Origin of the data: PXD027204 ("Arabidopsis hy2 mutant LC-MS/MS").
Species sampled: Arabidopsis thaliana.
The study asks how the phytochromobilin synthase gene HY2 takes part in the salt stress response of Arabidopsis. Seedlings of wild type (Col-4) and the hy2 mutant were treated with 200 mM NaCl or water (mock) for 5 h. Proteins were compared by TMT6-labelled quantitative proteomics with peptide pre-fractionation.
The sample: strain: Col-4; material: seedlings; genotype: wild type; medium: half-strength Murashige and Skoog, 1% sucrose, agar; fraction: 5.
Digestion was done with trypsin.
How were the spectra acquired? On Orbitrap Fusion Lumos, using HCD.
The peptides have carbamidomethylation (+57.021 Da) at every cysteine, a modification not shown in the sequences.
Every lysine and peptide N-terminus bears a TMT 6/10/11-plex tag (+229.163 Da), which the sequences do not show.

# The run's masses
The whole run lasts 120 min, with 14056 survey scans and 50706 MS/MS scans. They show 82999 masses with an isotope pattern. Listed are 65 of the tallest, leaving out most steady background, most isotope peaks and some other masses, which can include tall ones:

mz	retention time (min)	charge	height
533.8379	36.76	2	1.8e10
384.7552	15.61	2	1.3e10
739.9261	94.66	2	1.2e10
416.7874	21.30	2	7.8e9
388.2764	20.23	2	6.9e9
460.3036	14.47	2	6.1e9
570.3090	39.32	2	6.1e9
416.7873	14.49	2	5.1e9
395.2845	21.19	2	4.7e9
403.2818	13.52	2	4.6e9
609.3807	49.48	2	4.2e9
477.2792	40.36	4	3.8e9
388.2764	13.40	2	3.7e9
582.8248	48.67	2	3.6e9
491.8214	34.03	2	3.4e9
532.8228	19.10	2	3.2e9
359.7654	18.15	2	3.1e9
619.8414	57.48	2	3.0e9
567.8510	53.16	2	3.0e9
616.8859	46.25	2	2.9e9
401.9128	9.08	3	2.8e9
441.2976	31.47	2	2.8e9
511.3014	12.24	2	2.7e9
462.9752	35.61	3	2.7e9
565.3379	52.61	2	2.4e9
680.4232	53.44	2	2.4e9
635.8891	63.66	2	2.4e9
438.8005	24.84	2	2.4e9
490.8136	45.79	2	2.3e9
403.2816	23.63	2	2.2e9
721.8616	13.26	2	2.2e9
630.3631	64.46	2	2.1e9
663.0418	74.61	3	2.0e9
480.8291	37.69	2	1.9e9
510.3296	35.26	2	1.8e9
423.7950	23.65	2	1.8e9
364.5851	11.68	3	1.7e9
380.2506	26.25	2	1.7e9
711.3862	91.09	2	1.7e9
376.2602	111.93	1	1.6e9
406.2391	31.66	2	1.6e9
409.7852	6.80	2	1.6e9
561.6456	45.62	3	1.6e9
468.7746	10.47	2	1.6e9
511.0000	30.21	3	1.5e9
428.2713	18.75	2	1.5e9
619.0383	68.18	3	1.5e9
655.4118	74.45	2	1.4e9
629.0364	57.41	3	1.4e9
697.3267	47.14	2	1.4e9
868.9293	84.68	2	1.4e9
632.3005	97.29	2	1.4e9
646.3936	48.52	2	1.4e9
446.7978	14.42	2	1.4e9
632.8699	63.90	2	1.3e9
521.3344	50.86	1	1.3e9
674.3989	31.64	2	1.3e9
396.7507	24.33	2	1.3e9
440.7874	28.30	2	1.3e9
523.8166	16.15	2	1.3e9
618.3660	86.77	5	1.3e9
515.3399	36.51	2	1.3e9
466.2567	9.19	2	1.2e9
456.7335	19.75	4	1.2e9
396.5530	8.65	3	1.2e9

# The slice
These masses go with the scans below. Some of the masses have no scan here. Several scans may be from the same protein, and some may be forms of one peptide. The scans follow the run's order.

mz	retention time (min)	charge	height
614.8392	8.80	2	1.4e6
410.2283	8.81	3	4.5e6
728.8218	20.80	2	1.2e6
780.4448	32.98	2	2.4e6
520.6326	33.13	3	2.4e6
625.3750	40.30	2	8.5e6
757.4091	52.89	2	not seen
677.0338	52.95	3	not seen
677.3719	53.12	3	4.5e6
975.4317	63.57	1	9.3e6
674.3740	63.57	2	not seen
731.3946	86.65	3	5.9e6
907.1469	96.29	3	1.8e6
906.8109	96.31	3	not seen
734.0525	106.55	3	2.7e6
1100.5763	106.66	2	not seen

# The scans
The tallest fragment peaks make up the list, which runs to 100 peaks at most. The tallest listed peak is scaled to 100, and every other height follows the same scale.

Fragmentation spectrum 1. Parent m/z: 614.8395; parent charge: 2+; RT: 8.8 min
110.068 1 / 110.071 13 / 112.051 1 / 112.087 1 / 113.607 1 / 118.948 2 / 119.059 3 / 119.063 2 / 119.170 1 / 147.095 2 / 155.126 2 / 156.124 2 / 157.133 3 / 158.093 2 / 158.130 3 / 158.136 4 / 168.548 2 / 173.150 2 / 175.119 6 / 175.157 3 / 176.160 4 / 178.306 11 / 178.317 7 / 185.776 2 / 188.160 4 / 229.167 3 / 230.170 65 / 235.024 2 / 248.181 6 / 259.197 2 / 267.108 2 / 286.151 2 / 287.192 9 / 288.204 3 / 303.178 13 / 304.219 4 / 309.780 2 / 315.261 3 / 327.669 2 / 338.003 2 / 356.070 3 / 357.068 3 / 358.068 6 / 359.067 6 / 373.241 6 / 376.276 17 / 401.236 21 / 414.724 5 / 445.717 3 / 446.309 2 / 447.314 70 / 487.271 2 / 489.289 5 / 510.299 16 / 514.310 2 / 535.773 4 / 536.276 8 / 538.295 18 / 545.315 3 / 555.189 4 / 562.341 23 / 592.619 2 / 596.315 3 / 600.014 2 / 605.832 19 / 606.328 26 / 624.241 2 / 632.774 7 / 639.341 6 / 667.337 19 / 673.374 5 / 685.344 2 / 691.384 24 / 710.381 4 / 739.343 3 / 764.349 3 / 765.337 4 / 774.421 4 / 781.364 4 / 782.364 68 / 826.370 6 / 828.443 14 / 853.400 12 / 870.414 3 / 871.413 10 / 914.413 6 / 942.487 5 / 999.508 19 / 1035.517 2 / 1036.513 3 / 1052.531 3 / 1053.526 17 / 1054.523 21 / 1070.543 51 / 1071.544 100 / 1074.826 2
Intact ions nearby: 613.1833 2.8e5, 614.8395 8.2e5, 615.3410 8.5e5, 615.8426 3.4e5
Possible sequences: {"GNHEDAK": "99%"}
From: Serine/threonine-protein phosphatase PP1 isozyme 8 (TOPP8, O82734) (or a close relative)
What each peak is: 447.314 [y2] | 782.364 [b5] | 230.170 [cleaved tag] | 606.328 [parent-NH3^2+] | 691.384 [y4] | 562.341 [y3] | 401.236 [b2] | 667.337 [b4] | 605.832 [parent-H2O^2+] | 538.295 [b3] | 376.276 [y1] | 510.299 [a3] | 828.443 [y5] | 110.071 [imm. H] | 853.400 [b6] | 287.192 [b1] | 373.241 [a2] | 639.341 [a4] | 414.724 [y5^2+] | 942.487 [y6] | 673.374 [y4-H2O] | 765.337 [b5-NH3] | 545.315 [y3-NH3] | 764.349 [b5-H2O] | 259.197 [a1] | 267.108 [int(HE)]

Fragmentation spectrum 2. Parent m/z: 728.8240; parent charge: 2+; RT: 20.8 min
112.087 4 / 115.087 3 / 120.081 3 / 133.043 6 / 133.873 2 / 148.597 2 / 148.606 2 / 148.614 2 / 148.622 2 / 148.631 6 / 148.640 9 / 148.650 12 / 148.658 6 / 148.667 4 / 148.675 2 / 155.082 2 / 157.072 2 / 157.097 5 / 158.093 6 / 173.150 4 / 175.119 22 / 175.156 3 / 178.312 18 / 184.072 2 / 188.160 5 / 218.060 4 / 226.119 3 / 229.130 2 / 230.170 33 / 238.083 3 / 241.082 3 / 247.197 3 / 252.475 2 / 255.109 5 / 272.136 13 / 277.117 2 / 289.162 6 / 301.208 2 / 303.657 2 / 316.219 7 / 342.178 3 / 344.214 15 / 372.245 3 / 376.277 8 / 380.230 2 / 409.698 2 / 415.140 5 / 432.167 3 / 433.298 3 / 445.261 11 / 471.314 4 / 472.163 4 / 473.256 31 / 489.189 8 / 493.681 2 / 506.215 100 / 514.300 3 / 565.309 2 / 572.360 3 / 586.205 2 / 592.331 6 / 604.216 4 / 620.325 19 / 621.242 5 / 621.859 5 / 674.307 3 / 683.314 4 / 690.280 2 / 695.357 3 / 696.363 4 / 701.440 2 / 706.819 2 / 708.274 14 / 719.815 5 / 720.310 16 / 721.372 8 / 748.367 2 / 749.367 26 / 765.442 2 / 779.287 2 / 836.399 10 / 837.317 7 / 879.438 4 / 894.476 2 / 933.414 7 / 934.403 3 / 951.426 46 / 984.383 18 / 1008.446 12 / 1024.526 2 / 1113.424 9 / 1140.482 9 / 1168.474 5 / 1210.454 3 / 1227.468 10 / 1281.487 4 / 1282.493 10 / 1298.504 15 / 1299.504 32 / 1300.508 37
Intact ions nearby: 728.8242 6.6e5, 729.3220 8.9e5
Possible sequences: {"NEFESDGCNR": "99%"}
From: Receptor like protein 26 (RLP26, O49328)
What each peak is: 506.215 [y4] | 951.426 [b6] | 230.170 [cleaved tag] | 473.256 [b2] | 749.367 [b4] | 175.119 [y1] | 620.325 [b3] | 984.383 [y8] | 720.310 [parent-NH3^2+] | 344.214 [b1] | 708.274 [y6] | 272.136 [y2-NH3] | 1008.446 [b7] | 445.261 [a2] | 836.399 [b5] | 1140.482 [a8] | 1113.424 [y9] | 721.372 [a4] | 489.189 [y4-NH3] | 316.219 [a1] | 933.414 [b6-H2O] | 837.317 [y7] | 158.093 [y1-NH3] | 133.043 [imm. C(cam)] | 289.162 [y2] | 592.331 [a3] | 719.815 [parent-H2O^2+] | 621.242 [y5] | 1168.474 [b8] | 112.087 [imm. R-NH3] | 218.060 [int(GC)] | 604.216 [y5-NH3] | 120.081 [imm. F] | 934.403 [b6-NH3] | 432.167 [y3-NH3] | 277.117 [int(EF)]

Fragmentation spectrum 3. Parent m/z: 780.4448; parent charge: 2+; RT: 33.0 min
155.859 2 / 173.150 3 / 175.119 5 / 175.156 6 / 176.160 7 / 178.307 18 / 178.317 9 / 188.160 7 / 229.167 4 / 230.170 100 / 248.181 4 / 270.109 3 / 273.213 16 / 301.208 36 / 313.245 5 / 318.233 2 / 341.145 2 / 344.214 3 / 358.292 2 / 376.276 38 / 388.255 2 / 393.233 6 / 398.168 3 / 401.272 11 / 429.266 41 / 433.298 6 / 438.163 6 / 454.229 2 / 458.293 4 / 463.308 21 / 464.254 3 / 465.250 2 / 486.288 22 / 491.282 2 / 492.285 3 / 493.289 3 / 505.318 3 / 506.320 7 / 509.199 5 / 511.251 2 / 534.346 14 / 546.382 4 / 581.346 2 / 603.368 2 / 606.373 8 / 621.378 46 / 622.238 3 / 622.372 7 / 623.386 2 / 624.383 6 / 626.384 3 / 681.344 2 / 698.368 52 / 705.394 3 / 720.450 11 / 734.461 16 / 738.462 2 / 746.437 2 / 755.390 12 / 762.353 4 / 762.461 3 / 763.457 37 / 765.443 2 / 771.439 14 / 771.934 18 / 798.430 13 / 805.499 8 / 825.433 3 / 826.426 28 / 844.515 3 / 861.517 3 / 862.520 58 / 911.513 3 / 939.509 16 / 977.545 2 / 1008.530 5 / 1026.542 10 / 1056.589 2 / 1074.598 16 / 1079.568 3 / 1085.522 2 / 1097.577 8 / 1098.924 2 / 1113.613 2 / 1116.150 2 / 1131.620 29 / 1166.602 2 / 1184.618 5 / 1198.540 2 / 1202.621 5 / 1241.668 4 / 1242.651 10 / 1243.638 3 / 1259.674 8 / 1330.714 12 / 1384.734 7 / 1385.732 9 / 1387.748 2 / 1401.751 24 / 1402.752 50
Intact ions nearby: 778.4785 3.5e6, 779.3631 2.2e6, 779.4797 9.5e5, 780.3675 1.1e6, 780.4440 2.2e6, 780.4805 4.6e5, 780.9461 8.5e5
Possible sequences: {"AQGPDGAISASK": "99%"}
From: Nicotinate phosphoribosyltransferase 1 (NAPRT1, Q8RWM2) (or a close relative)
What each peak is: 230.170 [cleaved tag] | 862.520 [y7] | 698.368 [b5] | 621.378 [y4] | 429.266 [b2] | 376.276 [y1] | 301.208 [b1] | 1131.620 [y10] | 826.426 [b7] | 486.288 [b3] | 463.308 [y2] | 771.934 [parent-NH3^2+] | 939.509 [b8] | 734.461 [y5] | 1074.598 [y9] | 273.213 [a1] | 534.346 [y3] | 771.439 [parent-H2O^2+] | 798.430 [a7] | 755.390 [b6] | 401.272 [a2] | 1026.542 [b9] | 1242.651 [y11-NH3] | 1097.577 [b10] | 805.499 [y6] | 1259.674 [y11] | 1008.530 [b9-H2O] | 1184.618 [b11] | 458.293 [a3] | 1241.668 [y11-H2O] | 1079.568 [b10-H2O] | 911.513 [a8] | 844.515 [y7-H2O] | 398.168 [int(QGPD)] | 270.109 [int(GPD)] | 681.344 [b5-NH3] | 1113.613 [y10-H2O] | 454.229 [int(PDGAI)] | 1166.602 [b11-H2O] | 341.145 [int(PDGA)] | 603.368 [y4-H2O] | 977.545 [y8] | 1056.589 [y9-H2O]

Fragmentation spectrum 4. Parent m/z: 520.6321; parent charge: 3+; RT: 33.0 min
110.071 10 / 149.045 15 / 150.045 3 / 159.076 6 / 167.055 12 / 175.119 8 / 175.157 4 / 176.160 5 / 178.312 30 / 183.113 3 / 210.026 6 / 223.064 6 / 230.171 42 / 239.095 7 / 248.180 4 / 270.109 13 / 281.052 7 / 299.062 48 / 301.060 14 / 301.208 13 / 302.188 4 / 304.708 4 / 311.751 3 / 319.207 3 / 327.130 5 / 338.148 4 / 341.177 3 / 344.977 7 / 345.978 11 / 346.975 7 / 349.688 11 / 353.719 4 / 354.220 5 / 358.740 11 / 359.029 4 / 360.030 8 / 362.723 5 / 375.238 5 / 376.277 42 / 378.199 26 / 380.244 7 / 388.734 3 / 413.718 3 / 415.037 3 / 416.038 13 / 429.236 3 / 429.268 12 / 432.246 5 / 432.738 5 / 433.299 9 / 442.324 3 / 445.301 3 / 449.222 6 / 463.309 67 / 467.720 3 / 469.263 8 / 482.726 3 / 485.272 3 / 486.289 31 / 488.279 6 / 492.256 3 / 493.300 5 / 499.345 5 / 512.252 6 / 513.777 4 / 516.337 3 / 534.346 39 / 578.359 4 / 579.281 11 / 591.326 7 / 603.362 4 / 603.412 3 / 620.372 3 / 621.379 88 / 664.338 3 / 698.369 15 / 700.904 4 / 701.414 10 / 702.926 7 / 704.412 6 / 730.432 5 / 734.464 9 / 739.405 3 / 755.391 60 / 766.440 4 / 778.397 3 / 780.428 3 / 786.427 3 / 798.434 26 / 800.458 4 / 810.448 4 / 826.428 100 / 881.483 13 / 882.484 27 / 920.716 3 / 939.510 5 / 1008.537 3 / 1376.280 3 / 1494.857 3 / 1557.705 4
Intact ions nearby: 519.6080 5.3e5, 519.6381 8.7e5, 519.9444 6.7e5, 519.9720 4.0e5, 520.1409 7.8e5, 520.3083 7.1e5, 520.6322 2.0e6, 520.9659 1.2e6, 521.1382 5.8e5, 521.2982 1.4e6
Same neutral mass as scan 3, in a different charge state and at about the same time. The peaks in common include that scan's b6, b7, b8, y1, y2, y3, y4 and y5.
Possible sequences: {"AQGPDGAISASK": "99%"}
From: Nicotinate phosphoribosyltransferase 1 (NAPRT1, Q8RWM2) (or a close relative)
What each peak is: 826.428 [b7] | 621.379 [y4] | 463.309 [y2] | 755.391 [b6] | 376.277 [y1] | 230.171 [cleaved tag] | 534.346 [y3] | 486.289 [b3] | 798.434 [a7] | 698.369 [b5] | 270.109 [int(GPD)] | 301.208 [b1] | 429.268 [b2] | 734.464 [y5] | 469.263 [b3-NH3] | 159.076 [int(SA)] | 939.510 [b8] | 327.130 [int(GPDG)] | 302.188 [y4-H2O^2+] | 516.337 [y3-H2O] | 1008.537 [b9-H2O] | 445.301 [y2-H2O]

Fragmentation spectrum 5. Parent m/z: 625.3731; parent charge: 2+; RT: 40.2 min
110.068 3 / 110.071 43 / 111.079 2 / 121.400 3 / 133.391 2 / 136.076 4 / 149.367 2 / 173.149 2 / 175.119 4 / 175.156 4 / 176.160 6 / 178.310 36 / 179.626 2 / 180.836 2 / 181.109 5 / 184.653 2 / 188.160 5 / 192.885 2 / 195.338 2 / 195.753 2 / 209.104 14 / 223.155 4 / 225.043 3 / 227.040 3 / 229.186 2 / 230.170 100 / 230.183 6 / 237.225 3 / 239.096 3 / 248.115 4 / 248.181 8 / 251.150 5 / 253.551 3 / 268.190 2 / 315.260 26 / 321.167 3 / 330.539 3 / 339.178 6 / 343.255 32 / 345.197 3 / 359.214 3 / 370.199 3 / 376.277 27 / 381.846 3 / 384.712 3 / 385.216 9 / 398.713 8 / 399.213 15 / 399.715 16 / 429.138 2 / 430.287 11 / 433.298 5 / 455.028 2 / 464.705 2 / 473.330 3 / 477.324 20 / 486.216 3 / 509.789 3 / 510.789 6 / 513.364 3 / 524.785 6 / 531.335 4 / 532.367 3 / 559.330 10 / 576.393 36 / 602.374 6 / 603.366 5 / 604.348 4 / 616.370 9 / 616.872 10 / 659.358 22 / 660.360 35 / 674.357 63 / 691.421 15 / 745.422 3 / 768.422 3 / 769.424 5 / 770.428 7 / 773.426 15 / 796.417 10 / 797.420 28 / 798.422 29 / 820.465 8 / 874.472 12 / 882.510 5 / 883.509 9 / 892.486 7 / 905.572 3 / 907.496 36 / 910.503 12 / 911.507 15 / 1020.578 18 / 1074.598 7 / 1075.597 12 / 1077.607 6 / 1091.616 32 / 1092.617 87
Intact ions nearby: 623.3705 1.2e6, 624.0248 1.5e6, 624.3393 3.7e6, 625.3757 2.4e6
Possible sequences: {"LSEDVTK": "90%"}
From: Nicotinate phosphoribosyltransferase 1 (NAPRT1, Q8RWM2) (or a close relative)
What each peak is: 230.170 [cleaved tag] | 674.357 [b4] | 576.393 [y3] | 907.496 [y6] | 343.255 [b1] | 376.277 [y1] | 315.260 [a1] | 477.324 [y2] | 773.426 [b5] | 691.421 [y4] | 874.472 [b6] | 430.287 [b2] | 559.330 [b3] | 616.872 [parent-H2O^2+ M+1] | 616.370 [parent-H2O^2+] | 820.465 [y5] | 531.335 [a3]

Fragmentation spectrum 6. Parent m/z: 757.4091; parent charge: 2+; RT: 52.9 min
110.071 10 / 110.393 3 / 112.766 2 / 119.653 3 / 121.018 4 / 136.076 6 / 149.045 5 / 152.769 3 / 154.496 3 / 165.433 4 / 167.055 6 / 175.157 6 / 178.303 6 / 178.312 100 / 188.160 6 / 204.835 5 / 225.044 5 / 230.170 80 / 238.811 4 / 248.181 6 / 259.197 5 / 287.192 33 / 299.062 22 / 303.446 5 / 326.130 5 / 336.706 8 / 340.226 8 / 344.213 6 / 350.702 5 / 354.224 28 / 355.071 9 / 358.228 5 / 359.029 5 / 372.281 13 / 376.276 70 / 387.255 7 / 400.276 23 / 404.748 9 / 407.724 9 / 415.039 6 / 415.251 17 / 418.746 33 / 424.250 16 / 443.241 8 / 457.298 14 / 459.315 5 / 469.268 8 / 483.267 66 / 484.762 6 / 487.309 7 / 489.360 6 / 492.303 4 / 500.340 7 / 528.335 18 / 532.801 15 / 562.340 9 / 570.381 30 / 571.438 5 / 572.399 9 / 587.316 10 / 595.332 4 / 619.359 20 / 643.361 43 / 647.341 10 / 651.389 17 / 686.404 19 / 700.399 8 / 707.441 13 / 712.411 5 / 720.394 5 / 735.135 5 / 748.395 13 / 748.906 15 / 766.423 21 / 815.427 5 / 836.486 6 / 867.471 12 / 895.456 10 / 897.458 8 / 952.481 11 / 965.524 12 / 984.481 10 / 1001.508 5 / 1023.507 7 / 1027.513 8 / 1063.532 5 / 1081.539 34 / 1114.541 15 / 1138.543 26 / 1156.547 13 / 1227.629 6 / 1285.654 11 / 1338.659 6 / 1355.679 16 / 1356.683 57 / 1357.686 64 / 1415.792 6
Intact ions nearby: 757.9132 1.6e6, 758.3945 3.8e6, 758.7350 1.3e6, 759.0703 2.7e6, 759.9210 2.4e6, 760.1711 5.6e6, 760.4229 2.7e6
Possible sequences: {"GISCTFGADK": "99%"}
From: Serine/threonine-protein phosphatase PP1 isozyme 8 (TOPP8, O82734)
What each peak is: 230.170 [cleaved tag] | 376.276 [y1] | 287.192 [b1] | 1138.543 [b9] | 400.276 [b2] | 766.423 [y5] | 619.359 [y4] | 1114.541 [y8] | 748.906 [parent-NH3^2+] | 372.281 [a2] | 748.395 [b5] | 867.471 [y6] | 952.481 [b7] | 895.456 [b6] | 647.341 [b4] | 562.340 [y3] | 1027.513 [y7] | 1023.507 [b8] | 487.309 [b3] | 1227.629 [y9] | 459.315 [a3] | 720.394 [a5] | 259.197 [a1]
Probably mixed in: GLGLHEEVQPSMDSSTK [z=3] - 457.298 [b3] | 570.381 [b4] | 651.389 [y4] | 707.441 [b5] | 836.486 [b6] | 897.458 [y6] | 965.524 [b7] | 984.481 [y7] | 1081.539 [y8]

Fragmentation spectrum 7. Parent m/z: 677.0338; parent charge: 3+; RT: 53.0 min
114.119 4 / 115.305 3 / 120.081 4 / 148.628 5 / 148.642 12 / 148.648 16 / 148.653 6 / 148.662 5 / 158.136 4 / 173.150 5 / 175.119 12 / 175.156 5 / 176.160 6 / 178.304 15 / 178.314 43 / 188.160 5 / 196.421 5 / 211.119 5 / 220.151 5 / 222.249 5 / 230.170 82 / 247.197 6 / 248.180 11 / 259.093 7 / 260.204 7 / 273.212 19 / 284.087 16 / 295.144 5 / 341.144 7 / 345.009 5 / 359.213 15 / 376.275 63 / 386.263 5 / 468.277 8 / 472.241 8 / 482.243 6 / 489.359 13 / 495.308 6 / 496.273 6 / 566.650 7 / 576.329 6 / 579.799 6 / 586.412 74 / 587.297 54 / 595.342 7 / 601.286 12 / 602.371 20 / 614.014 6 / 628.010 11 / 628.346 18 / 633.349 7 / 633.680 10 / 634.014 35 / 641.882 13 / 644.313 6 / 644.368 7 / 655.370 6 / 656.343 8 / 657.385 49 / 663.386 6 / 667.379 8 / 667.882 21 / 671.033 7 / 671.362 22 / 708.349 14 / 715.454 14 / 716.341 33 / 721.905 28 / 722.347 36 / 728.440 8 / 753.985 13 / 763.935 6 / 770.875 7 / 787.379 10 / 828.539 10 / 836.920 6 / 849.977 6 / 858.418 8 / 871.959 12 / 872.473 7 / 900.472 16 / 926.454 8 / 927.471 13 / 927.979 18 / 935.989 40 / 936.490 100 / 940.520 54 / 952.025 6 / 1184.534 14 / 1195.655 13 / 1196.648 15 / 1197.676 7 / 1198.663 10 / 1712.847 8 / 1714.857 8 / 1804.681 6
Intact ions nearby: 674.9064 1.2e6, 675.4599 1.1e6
Possible sequences: {"GNADEAREELEPLK": "90%"}
From: Nicotinate phosphoribosyltransferase 1 (NAPRT1, Q8RWM2)
What each peak is: 230.170 [cleaved tag] | 586.412 [y3] | 376.275 [y1] | 587.297 [b4] | 657.385 [y9^2+] | 722.347 [b11^2+] | 716.341 [b5] | 721.905 [y10^2+] | 671.362 [parent-NH3^3+] | 1184.534 [b9-NH3] | 715.454 [y4] | 489.359 [y2] | 601.286 [b9^2+] | 871.959 [y13^2+] | 828.539 [y5] | 787.379 [b6] | 926.454 [b7-NH3] | 472.241 [b7^2+] | 671.033 [parent-H2O^3+] | 770.875 [b12^2+]

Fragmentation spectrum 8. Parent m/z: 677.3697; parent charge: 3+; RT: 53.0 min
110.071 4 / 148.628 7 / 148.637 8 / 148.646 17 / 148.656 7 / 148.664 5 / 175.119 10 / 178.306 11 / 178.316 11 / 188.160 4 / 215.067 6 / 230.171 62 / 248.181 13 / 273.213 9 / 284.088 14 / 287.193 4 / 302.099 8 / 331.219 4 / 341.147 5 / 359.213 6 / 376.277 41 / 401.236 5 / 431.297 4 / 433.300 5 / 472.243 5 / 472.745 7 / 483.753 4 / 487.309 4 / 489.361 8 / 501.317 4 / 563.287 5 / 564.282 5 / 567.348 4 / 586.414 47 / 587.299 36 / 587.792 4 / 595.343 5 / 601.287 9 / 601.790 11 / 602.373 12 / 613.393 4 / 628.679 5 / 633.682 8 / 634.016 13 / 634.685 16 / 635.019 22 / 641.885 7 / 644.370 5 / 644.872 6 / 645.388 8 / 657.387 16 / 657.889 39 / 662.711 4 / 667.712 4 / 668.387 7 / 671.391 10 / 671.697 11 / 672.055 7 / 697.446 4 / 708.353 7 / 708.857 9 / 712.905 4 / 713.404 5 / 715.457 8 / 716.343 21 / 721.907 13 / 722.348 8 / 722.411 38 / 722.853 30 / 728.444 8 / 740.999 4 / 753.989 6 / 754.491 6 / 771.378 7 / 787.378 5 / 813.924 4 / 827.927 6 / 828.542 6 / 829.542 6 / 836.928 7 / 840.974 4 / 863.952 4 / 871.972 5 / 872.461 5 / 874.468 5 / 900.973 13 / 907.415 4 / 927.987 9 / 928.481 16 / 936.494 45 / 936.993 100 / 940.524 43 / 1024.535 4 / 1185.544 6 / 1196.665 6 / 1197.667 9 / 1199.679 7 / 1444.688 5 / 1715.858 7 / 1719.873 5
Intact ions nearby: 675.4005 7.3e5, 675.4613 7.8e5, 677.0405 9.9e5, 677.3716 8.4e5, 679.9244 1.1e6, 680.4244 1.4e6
Possible sequences: {"GNADEAREELEPLK at M+1": "90%"}
From: Nicotinate phosphoribosyltransferase 1 (NAPRT1, Q8RWM2)
What each peak is: 230.171 [cleaved tag] | 586.414 [y3] | 376.277 [y1] | 657.889 [y9^2+ M+1] | 722.411 [y10^2+ M+1] | 587.299 [b4] | 722.853 [b11^2+ M+1] | 716.343 [b5] | 657.387 [y9^2+] | 721.907 [y10^2+] | 601.790 [b9^2+ M+1] | 601.287 [b9^2+] | 715.457 [y4] | 489.361 [y2] | 722.348 [b11^2+] | 472.745 [b7^2+ M+1] | 829.542 [y5 M+1] | 828.542 [y5] | 401.236 [b2] | 472.243 [b7^2+] | 713.404 [y10-H2O^2+ M+1] | 787.378 [b6] | 287.193 [b1] | 712.905 [y10-H2O^2+] | 697.446 [y4-H2O]

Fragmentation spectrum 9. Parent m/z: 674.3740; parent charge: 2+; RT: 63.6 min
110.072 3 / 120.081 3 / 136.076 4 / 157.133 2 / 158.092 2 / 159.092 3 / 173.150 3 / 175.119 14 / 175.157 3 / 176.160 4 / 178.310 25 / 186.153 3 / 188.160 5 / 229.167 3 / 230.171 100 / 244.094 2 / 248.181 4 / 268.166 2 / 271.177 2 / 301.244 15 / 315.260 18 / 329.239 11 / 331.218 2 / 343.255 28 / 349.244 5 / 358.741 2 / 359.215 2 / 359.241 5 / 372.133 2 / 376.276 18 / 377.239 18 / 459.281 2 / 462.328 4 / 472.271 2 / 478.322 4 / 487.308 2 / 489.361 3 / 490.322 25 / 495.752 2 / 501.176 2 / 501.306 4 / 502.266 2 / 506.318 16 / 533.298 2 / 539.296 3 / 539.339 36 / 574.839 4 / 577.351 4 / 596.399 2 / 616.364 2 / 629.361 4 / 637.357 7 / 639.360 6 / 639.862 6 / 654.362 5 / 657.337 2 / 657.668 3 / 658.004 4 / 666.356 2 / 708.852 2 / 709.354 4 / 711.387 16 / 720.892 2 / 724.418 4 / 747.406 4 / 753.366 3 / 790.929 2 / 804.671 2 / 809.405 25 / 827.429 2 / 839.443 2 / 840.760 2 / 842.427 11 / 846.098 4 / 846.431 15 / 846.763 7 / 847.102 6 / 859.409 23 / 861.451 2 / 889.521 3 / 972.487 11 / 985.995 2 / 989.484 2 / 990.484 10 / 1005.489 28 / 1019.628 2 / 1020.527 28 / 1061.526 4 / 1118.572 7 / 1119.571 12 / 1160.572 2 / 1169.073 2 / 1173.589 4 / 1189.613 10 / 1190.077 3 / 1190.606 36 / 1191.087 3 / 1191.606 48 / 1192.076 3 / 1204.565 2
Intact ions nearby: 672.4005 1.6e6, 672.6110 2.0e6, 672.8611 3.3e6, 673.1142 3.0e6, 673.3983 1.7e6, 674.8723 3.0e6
Possible sequences: {"IYMGDYK": "99%"}
From: Receptor like protein 26 (RLP26, O49328)
What each peak is: 230.171 [cleaved tag] | 539.339 [y2] | 1005.489 [y6] | 343.255 [b1] | 809.405 [b5] | 315.260 [a1] | 376.276 [y1] | 711.387 [y4] | 506.318 [b2] | 842.427 [y5] | 637.357 [b3] | 654.362 [y3] | 136.076 [imm. Y] | 478.322 [a2]

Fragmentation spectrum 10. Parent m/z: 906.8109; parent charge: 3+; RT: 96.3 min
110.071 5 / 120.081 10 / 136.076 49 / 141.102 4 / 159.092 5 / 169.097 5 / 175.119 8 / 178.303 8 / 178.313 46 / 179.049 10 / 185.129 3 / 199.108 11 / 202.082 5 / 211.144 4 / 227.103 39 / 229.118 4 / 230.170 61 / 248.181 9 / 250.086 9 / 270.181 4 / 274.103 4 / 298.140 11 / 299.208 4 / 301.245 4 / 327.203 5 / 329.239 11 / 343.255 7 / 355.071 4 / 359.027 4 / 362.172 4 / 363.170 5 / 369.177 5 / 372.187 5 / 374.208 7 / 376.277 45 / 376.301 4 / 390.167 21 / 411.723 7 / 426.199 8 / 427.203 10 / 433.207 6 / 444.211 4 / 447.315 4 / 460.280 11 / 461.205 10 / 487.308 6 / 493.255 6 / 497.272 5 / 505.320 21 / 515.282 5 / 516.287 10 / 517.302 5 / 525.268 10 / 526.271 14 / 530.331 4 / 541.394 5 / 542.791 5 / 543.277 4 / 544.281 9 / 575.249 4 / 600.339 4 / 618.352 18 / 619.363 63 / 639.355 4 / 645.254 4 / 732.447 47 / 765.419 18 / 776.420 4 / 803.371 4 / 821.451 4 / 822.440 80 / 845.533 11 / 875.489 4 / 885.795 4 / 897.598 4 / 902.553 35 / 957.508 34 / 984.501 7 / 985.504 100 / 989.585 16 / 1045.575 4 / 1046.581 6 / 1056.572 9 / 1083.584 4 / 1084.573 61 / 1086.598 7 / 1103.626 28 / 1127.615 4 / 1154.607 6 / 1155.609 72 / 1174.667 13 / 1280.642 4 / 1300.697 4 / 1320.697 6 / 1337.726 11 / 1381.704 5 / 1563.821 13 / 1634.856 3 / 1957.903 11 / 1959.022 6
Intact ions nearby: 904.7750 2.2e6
Possible sequences: {"VMGTFGYVAPEYANSGLLNEK": "99%"}
From: Probable receptor-like protein kinase At5g18500 (At5g18500, Q8LEB6) (or a close relative)
What each peak is: 985.504 [b7] | 822.440 [b6] | 1155.609 [b9] | 619.363 [y3] | 230.170 [cleaved tag] | 1084.573 [b8] | 136.076 [imm. Y] | 732.447 [y4] | 376.277 [y1] | 227.103 [int(PE)] | 902.553 [y6] | 957.508 [a7] | 1103.626 [y8] | 505.320 [y2] | 390.167 [int(PEY)] | 765.419 [b5] | 618.352 [b4] | 989.585 [y7] | 1563.821 [y12] | 1174.667 [y9] | 329.239 [b1] | 1337.726 [y10] | 199.108 [int(PE-CO)] | 298.140 [int(APE)] | 460.280 [b2] | 845.533 [y5] | 461.205 [int(APEY)] | 120.081 [imm. F] | 1056.572 [a8] | 1086.598 [y8-NH3] | 1320.697 [y10-NH3] | 487.308 [y2-H2O] | 169.097 [int(AP)] | 363.170 [int(GTFG)] | 1381.704 [b11] | 372.187 [int(NSGL)] | 517.302 [b3] | 202.082 [int(NS)] | 600.339 [b4-H2O] | 301.245 [a1] | 575.249 [int(PEYAN)] | 141.102 [int(AP-CO)] | 1127.615 [a9] | 1634.856 [y13]

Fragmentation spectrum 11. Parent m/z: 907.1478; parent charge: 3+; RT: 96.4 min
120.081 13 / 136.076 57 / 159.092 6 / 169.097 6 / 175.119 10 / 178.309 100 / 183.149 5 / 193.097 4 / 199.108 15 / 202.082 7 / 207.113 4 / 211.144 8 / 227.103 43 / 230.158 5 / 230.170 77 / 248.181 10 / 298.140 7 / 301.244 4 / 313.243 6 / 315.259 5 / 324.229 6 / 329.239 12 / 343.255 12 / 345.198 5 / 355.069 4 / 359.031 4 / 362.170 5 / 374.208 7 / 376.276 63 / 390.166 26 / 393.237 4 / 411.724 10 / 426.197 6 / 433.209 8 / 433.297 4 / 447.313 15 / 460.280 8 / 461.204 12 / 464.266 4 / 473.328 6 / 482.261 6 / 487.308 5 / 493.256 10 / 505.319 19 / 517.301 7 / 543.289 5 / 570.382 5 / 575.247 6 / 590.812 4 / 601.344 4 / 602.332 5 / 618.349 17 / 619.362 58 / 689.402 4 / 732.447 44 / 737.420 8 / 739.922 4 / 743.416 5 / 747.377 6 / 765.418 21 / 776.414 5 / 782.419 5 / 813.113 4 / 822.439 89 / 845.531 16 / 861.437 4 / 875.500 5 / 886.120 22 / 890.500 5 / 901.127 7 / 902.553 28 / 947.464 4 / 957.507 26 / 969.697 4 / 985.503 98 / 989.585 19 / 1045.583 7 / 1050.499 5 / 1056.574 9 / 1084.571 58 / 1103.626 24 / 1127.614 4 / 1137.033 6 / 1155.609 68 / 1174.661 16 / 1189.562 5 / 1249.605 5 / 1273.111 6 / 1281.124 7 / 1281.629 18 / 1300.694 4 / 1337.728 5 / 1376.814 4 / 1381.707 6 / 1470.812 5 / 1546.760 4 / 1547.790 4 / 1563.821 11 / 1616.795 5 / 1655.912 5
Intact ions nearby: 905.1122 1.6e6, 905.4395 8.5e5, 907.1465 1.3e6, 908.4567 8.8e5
Possible sequences: {"VMGTFGYVAPEYANSGLLNEK at M+1": "99%"}
From: Probable receptor-like protein kinase At5g18500 (At5g18500, Q8LEB6) (or a close relative)
What each peak is: 985.503 [b7] | 822.439 [b6] | 230.170 [cleaved tag] | 1155.609 [b9] | 376.276 [y1] | 1084.571 [b8] | 619.362 [y3] | 136.076 [imm. Y] | 732.447 [y4] | 227.103 [int(PE)] | 902.553 [y6] | 390.166 [int(PEY)] | 957.507 [a7] | 1103.626 [y8] | 765.418 [b5] | 505.319 [y2] | 989.585 [y7] | 618.349 [b4] | 845.531 [y5] | 1174.661 [y9] | 199.108 [int(PE-CO)] | 120.081 [imm. F] | 329.239 [b1] | 461.204 [int(APEY)] | 1563.821 [y12] | 1056.574 [a8] | 737.420 [a5] | 460.280 [b2] | 202.082 [int(NS)] | 298.140 [int(APE)] | 517.301 [b3] | 575.247 [int(PEYAN)] | 1381.707 [b11] | 169.097 [int(AP)] | 1337.728 [y10] | 602.332 [y3-NH3] | 782.419 [y12^2+] | 487.308 [y2-H2O] | 301.244 [a1] | 1127.614 [a9]

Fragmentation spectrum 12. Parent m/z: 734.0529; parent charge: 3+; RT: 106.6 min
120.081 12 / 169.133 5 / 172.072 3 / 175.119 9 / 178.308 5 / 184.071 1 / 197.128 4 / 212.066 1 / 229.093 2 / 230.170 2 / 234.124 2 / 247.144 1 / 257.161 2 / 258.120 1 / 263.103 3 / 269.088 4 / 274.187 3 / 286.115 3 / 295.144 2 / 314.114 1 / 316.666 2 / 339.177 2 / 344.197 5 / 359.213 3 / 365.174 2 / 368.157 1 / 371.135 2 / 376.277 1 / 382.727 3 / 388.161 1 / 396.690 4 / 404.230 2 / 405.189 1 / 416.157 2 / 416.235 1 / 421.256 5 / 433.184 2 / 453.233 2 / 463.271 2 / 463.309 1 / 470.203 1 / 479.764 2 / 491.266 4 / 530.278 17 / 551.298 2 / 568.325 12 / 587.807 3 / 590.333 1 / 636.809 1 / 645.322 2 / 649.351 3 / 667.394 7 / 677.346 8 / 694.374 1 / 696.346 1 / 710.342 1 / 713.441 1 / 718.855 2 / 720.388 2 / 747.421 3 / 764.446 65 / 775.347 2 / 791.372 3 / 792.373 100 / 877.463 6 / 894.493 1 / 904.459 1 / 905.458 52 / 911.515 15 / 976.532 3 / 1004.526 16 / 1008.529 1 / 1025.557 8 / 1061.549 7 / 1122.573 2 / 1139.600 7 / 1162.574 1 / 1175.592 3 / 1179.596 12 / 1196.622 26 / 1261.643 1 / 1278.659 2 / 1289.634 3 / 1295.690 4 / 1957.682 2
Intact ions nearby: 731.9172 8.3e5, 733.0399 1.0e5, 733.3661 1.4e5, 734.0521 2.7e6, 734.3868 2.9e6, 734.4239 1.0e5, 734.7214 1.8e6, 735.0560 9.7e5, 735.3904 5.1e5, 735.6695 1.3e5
Possible sequences: {"EGNFDLVGNNFPVFFVR": "99%"}
From: Catalase-1 (CAT1, Q96528)
What each peak is: 792.373 [b5] | 764.446 [y6] | 905.458 [b6] | 1196.622 [y10] | 530.278 [b3] | 1004.526 [b7] | 911.515 [y7] | 1179.596 [y10-NH3] | 568.325 [y4] | 120.081 [imm. F] | 175.119 [y1] | 1025.557 [y8] | 677.346 [b4] | 1061.549 [b8] | 1139.600 [y9] | 667.394 [y5] | 877.463 [a6] | 421.256 [y3] | 344.197 [int(FPV)] | 169.133 [int(PV-CO)] | 197.128 [int(PV)] | 1295.690 [y11] | 491.266 [int(FPVF)] | 359.213 [b1] | 382.727 [y6^2+] | 274.187 [y2] | 1289.634 [b10] | 649.351 [a4] | 976.532 [a7] | 747.421 [y6-NH3] | 286.115 [int(GNN)] | 1175.592 [b9] | 172.072 [int(GN)] | 263.103 [int(FD)] | 1122.573 [y9-NH3] | 551.298 [y4-NH3] | 230.170 [cleaved tag] | 433.184 [int(GNNF)] | 295.144 [int(FF)] | 229.093 [int(NN)] | 404.230 [y3-NH3] | 1278.659 [y11-NH3] | 257.161 [y2-NH3] | 775.347 [b5-NH3] | 247.144 [int(VF)] | 1008.529 [y8-NH3] | 416.235 [b2] | 894.493 [y7-NH3] | 590.333 [int(PVFFV)] | 1261.643 [a10]

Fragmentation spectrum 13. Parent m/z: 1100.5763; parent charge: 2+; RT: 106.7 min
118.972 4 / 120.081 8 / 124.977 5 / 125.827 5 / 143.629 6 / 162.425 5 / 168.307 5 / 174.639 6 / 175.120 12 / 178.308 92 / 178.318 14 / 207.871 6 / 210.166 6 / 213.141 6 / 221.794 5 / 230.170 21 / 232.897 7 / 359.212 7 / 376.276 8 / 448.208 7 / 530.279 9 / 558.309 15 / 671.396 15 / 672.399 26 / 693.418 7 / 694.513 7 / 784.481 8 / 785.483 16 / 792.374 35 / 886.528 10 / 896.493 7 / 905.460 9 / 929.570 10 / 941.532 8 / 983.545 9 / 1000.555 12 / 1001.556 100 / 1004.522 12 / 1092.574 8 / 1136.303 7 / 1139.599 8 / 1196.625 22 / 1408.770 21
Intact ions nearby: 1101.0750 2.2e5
Same neutral mass as scan 12, at another charge and at about the same time. The peaks in common include scan 12's b1, b3, b5, b6, b7, y1, y9 and y10.
Possible sequences: {"EGNFDLVGNNFPVFFVR": "90%"}
From: Catalase-1 (CAT1, Q96528)
What each peak is: 792.374 [b5] | 1196.625 [y10] | 230.170 [cleaved tag] | 1408.770 [y12] | 175.120 [y1] | 1004.522 [b7] | 905.460 [b6] | 530.279 [b3] | 120.081 [imm. F] | 1139.599 [y9] | 359.212 [b1]

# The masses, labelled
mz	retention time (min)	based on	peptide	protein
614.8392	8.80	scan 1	GNHEDAK	TOPP8 (or a close relative)
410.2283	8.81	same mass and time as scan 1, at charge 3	GNHEDAK	TOPP8 (or a close relative)
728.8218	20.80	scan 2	NEFESDGCNR	RLP26
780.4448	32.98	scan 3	AQGPDGAISASK	NAPRT1 (or a close relative)
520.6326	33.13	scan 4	AQGPDGAISASK	NAPRT1 (or a close relative)
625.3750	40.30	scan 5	LSEDVTK	NAPRT1 (or a close relative)
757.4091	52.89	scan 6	GISCTFGADK	TOPP8
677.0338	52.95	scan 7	GNADEAREELEPLK	NAPRT1
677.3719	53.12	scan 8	GNADEAREELEPLK at M+1	NAPRT1
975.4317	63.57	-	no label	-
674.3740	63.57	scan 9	IYMGDYK	RLP26
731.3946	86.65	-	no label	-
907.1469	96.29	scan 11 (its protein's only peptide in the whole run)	VMGTFGYVAPEYANSGLLNEK at M+1	At5g18500 (or a close relative) (rests on one peptide)
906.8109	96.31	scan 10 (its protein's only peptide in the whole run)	VMGTFGYVAPEYANSGLLNEK	At5g18500 (or a close relative) (rests on one peptide)
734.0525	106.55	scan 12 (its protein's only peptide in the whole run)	EGNFDLVGNNFPVFFVR	CAT1 (rests on one peptide)
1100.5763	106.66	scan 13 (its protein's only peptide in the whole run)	EGNFDLVGNNFPVFFVR	CAT1 (rests on one peptide)

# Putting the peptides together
- Scans 1 and 6: 2 peptides of Serine/threonine-protein phosphatase PP1 isozyme 8 (TOPP8, O82734). These scans cover residues 125-131 and 224-233 of its 324 residues. 1 of the peptides could also come from a close relative.
- Scans 2 and 9: 2 peptides of Receptor like protein 26 (RLP26, O49328). These scans cover residues 41-50 and 560-566 of its 800 residues.
- Scans 3, 4, 5, 7 and 8: 3 peptides of Nicotinate phosphoribosyltransferase 1 (NAPRT1, Q8RWM2). These scans cover residues 184-195, 421-427 and 494-507 of its 559 residues. 2 of the peptides could also come from a close relative.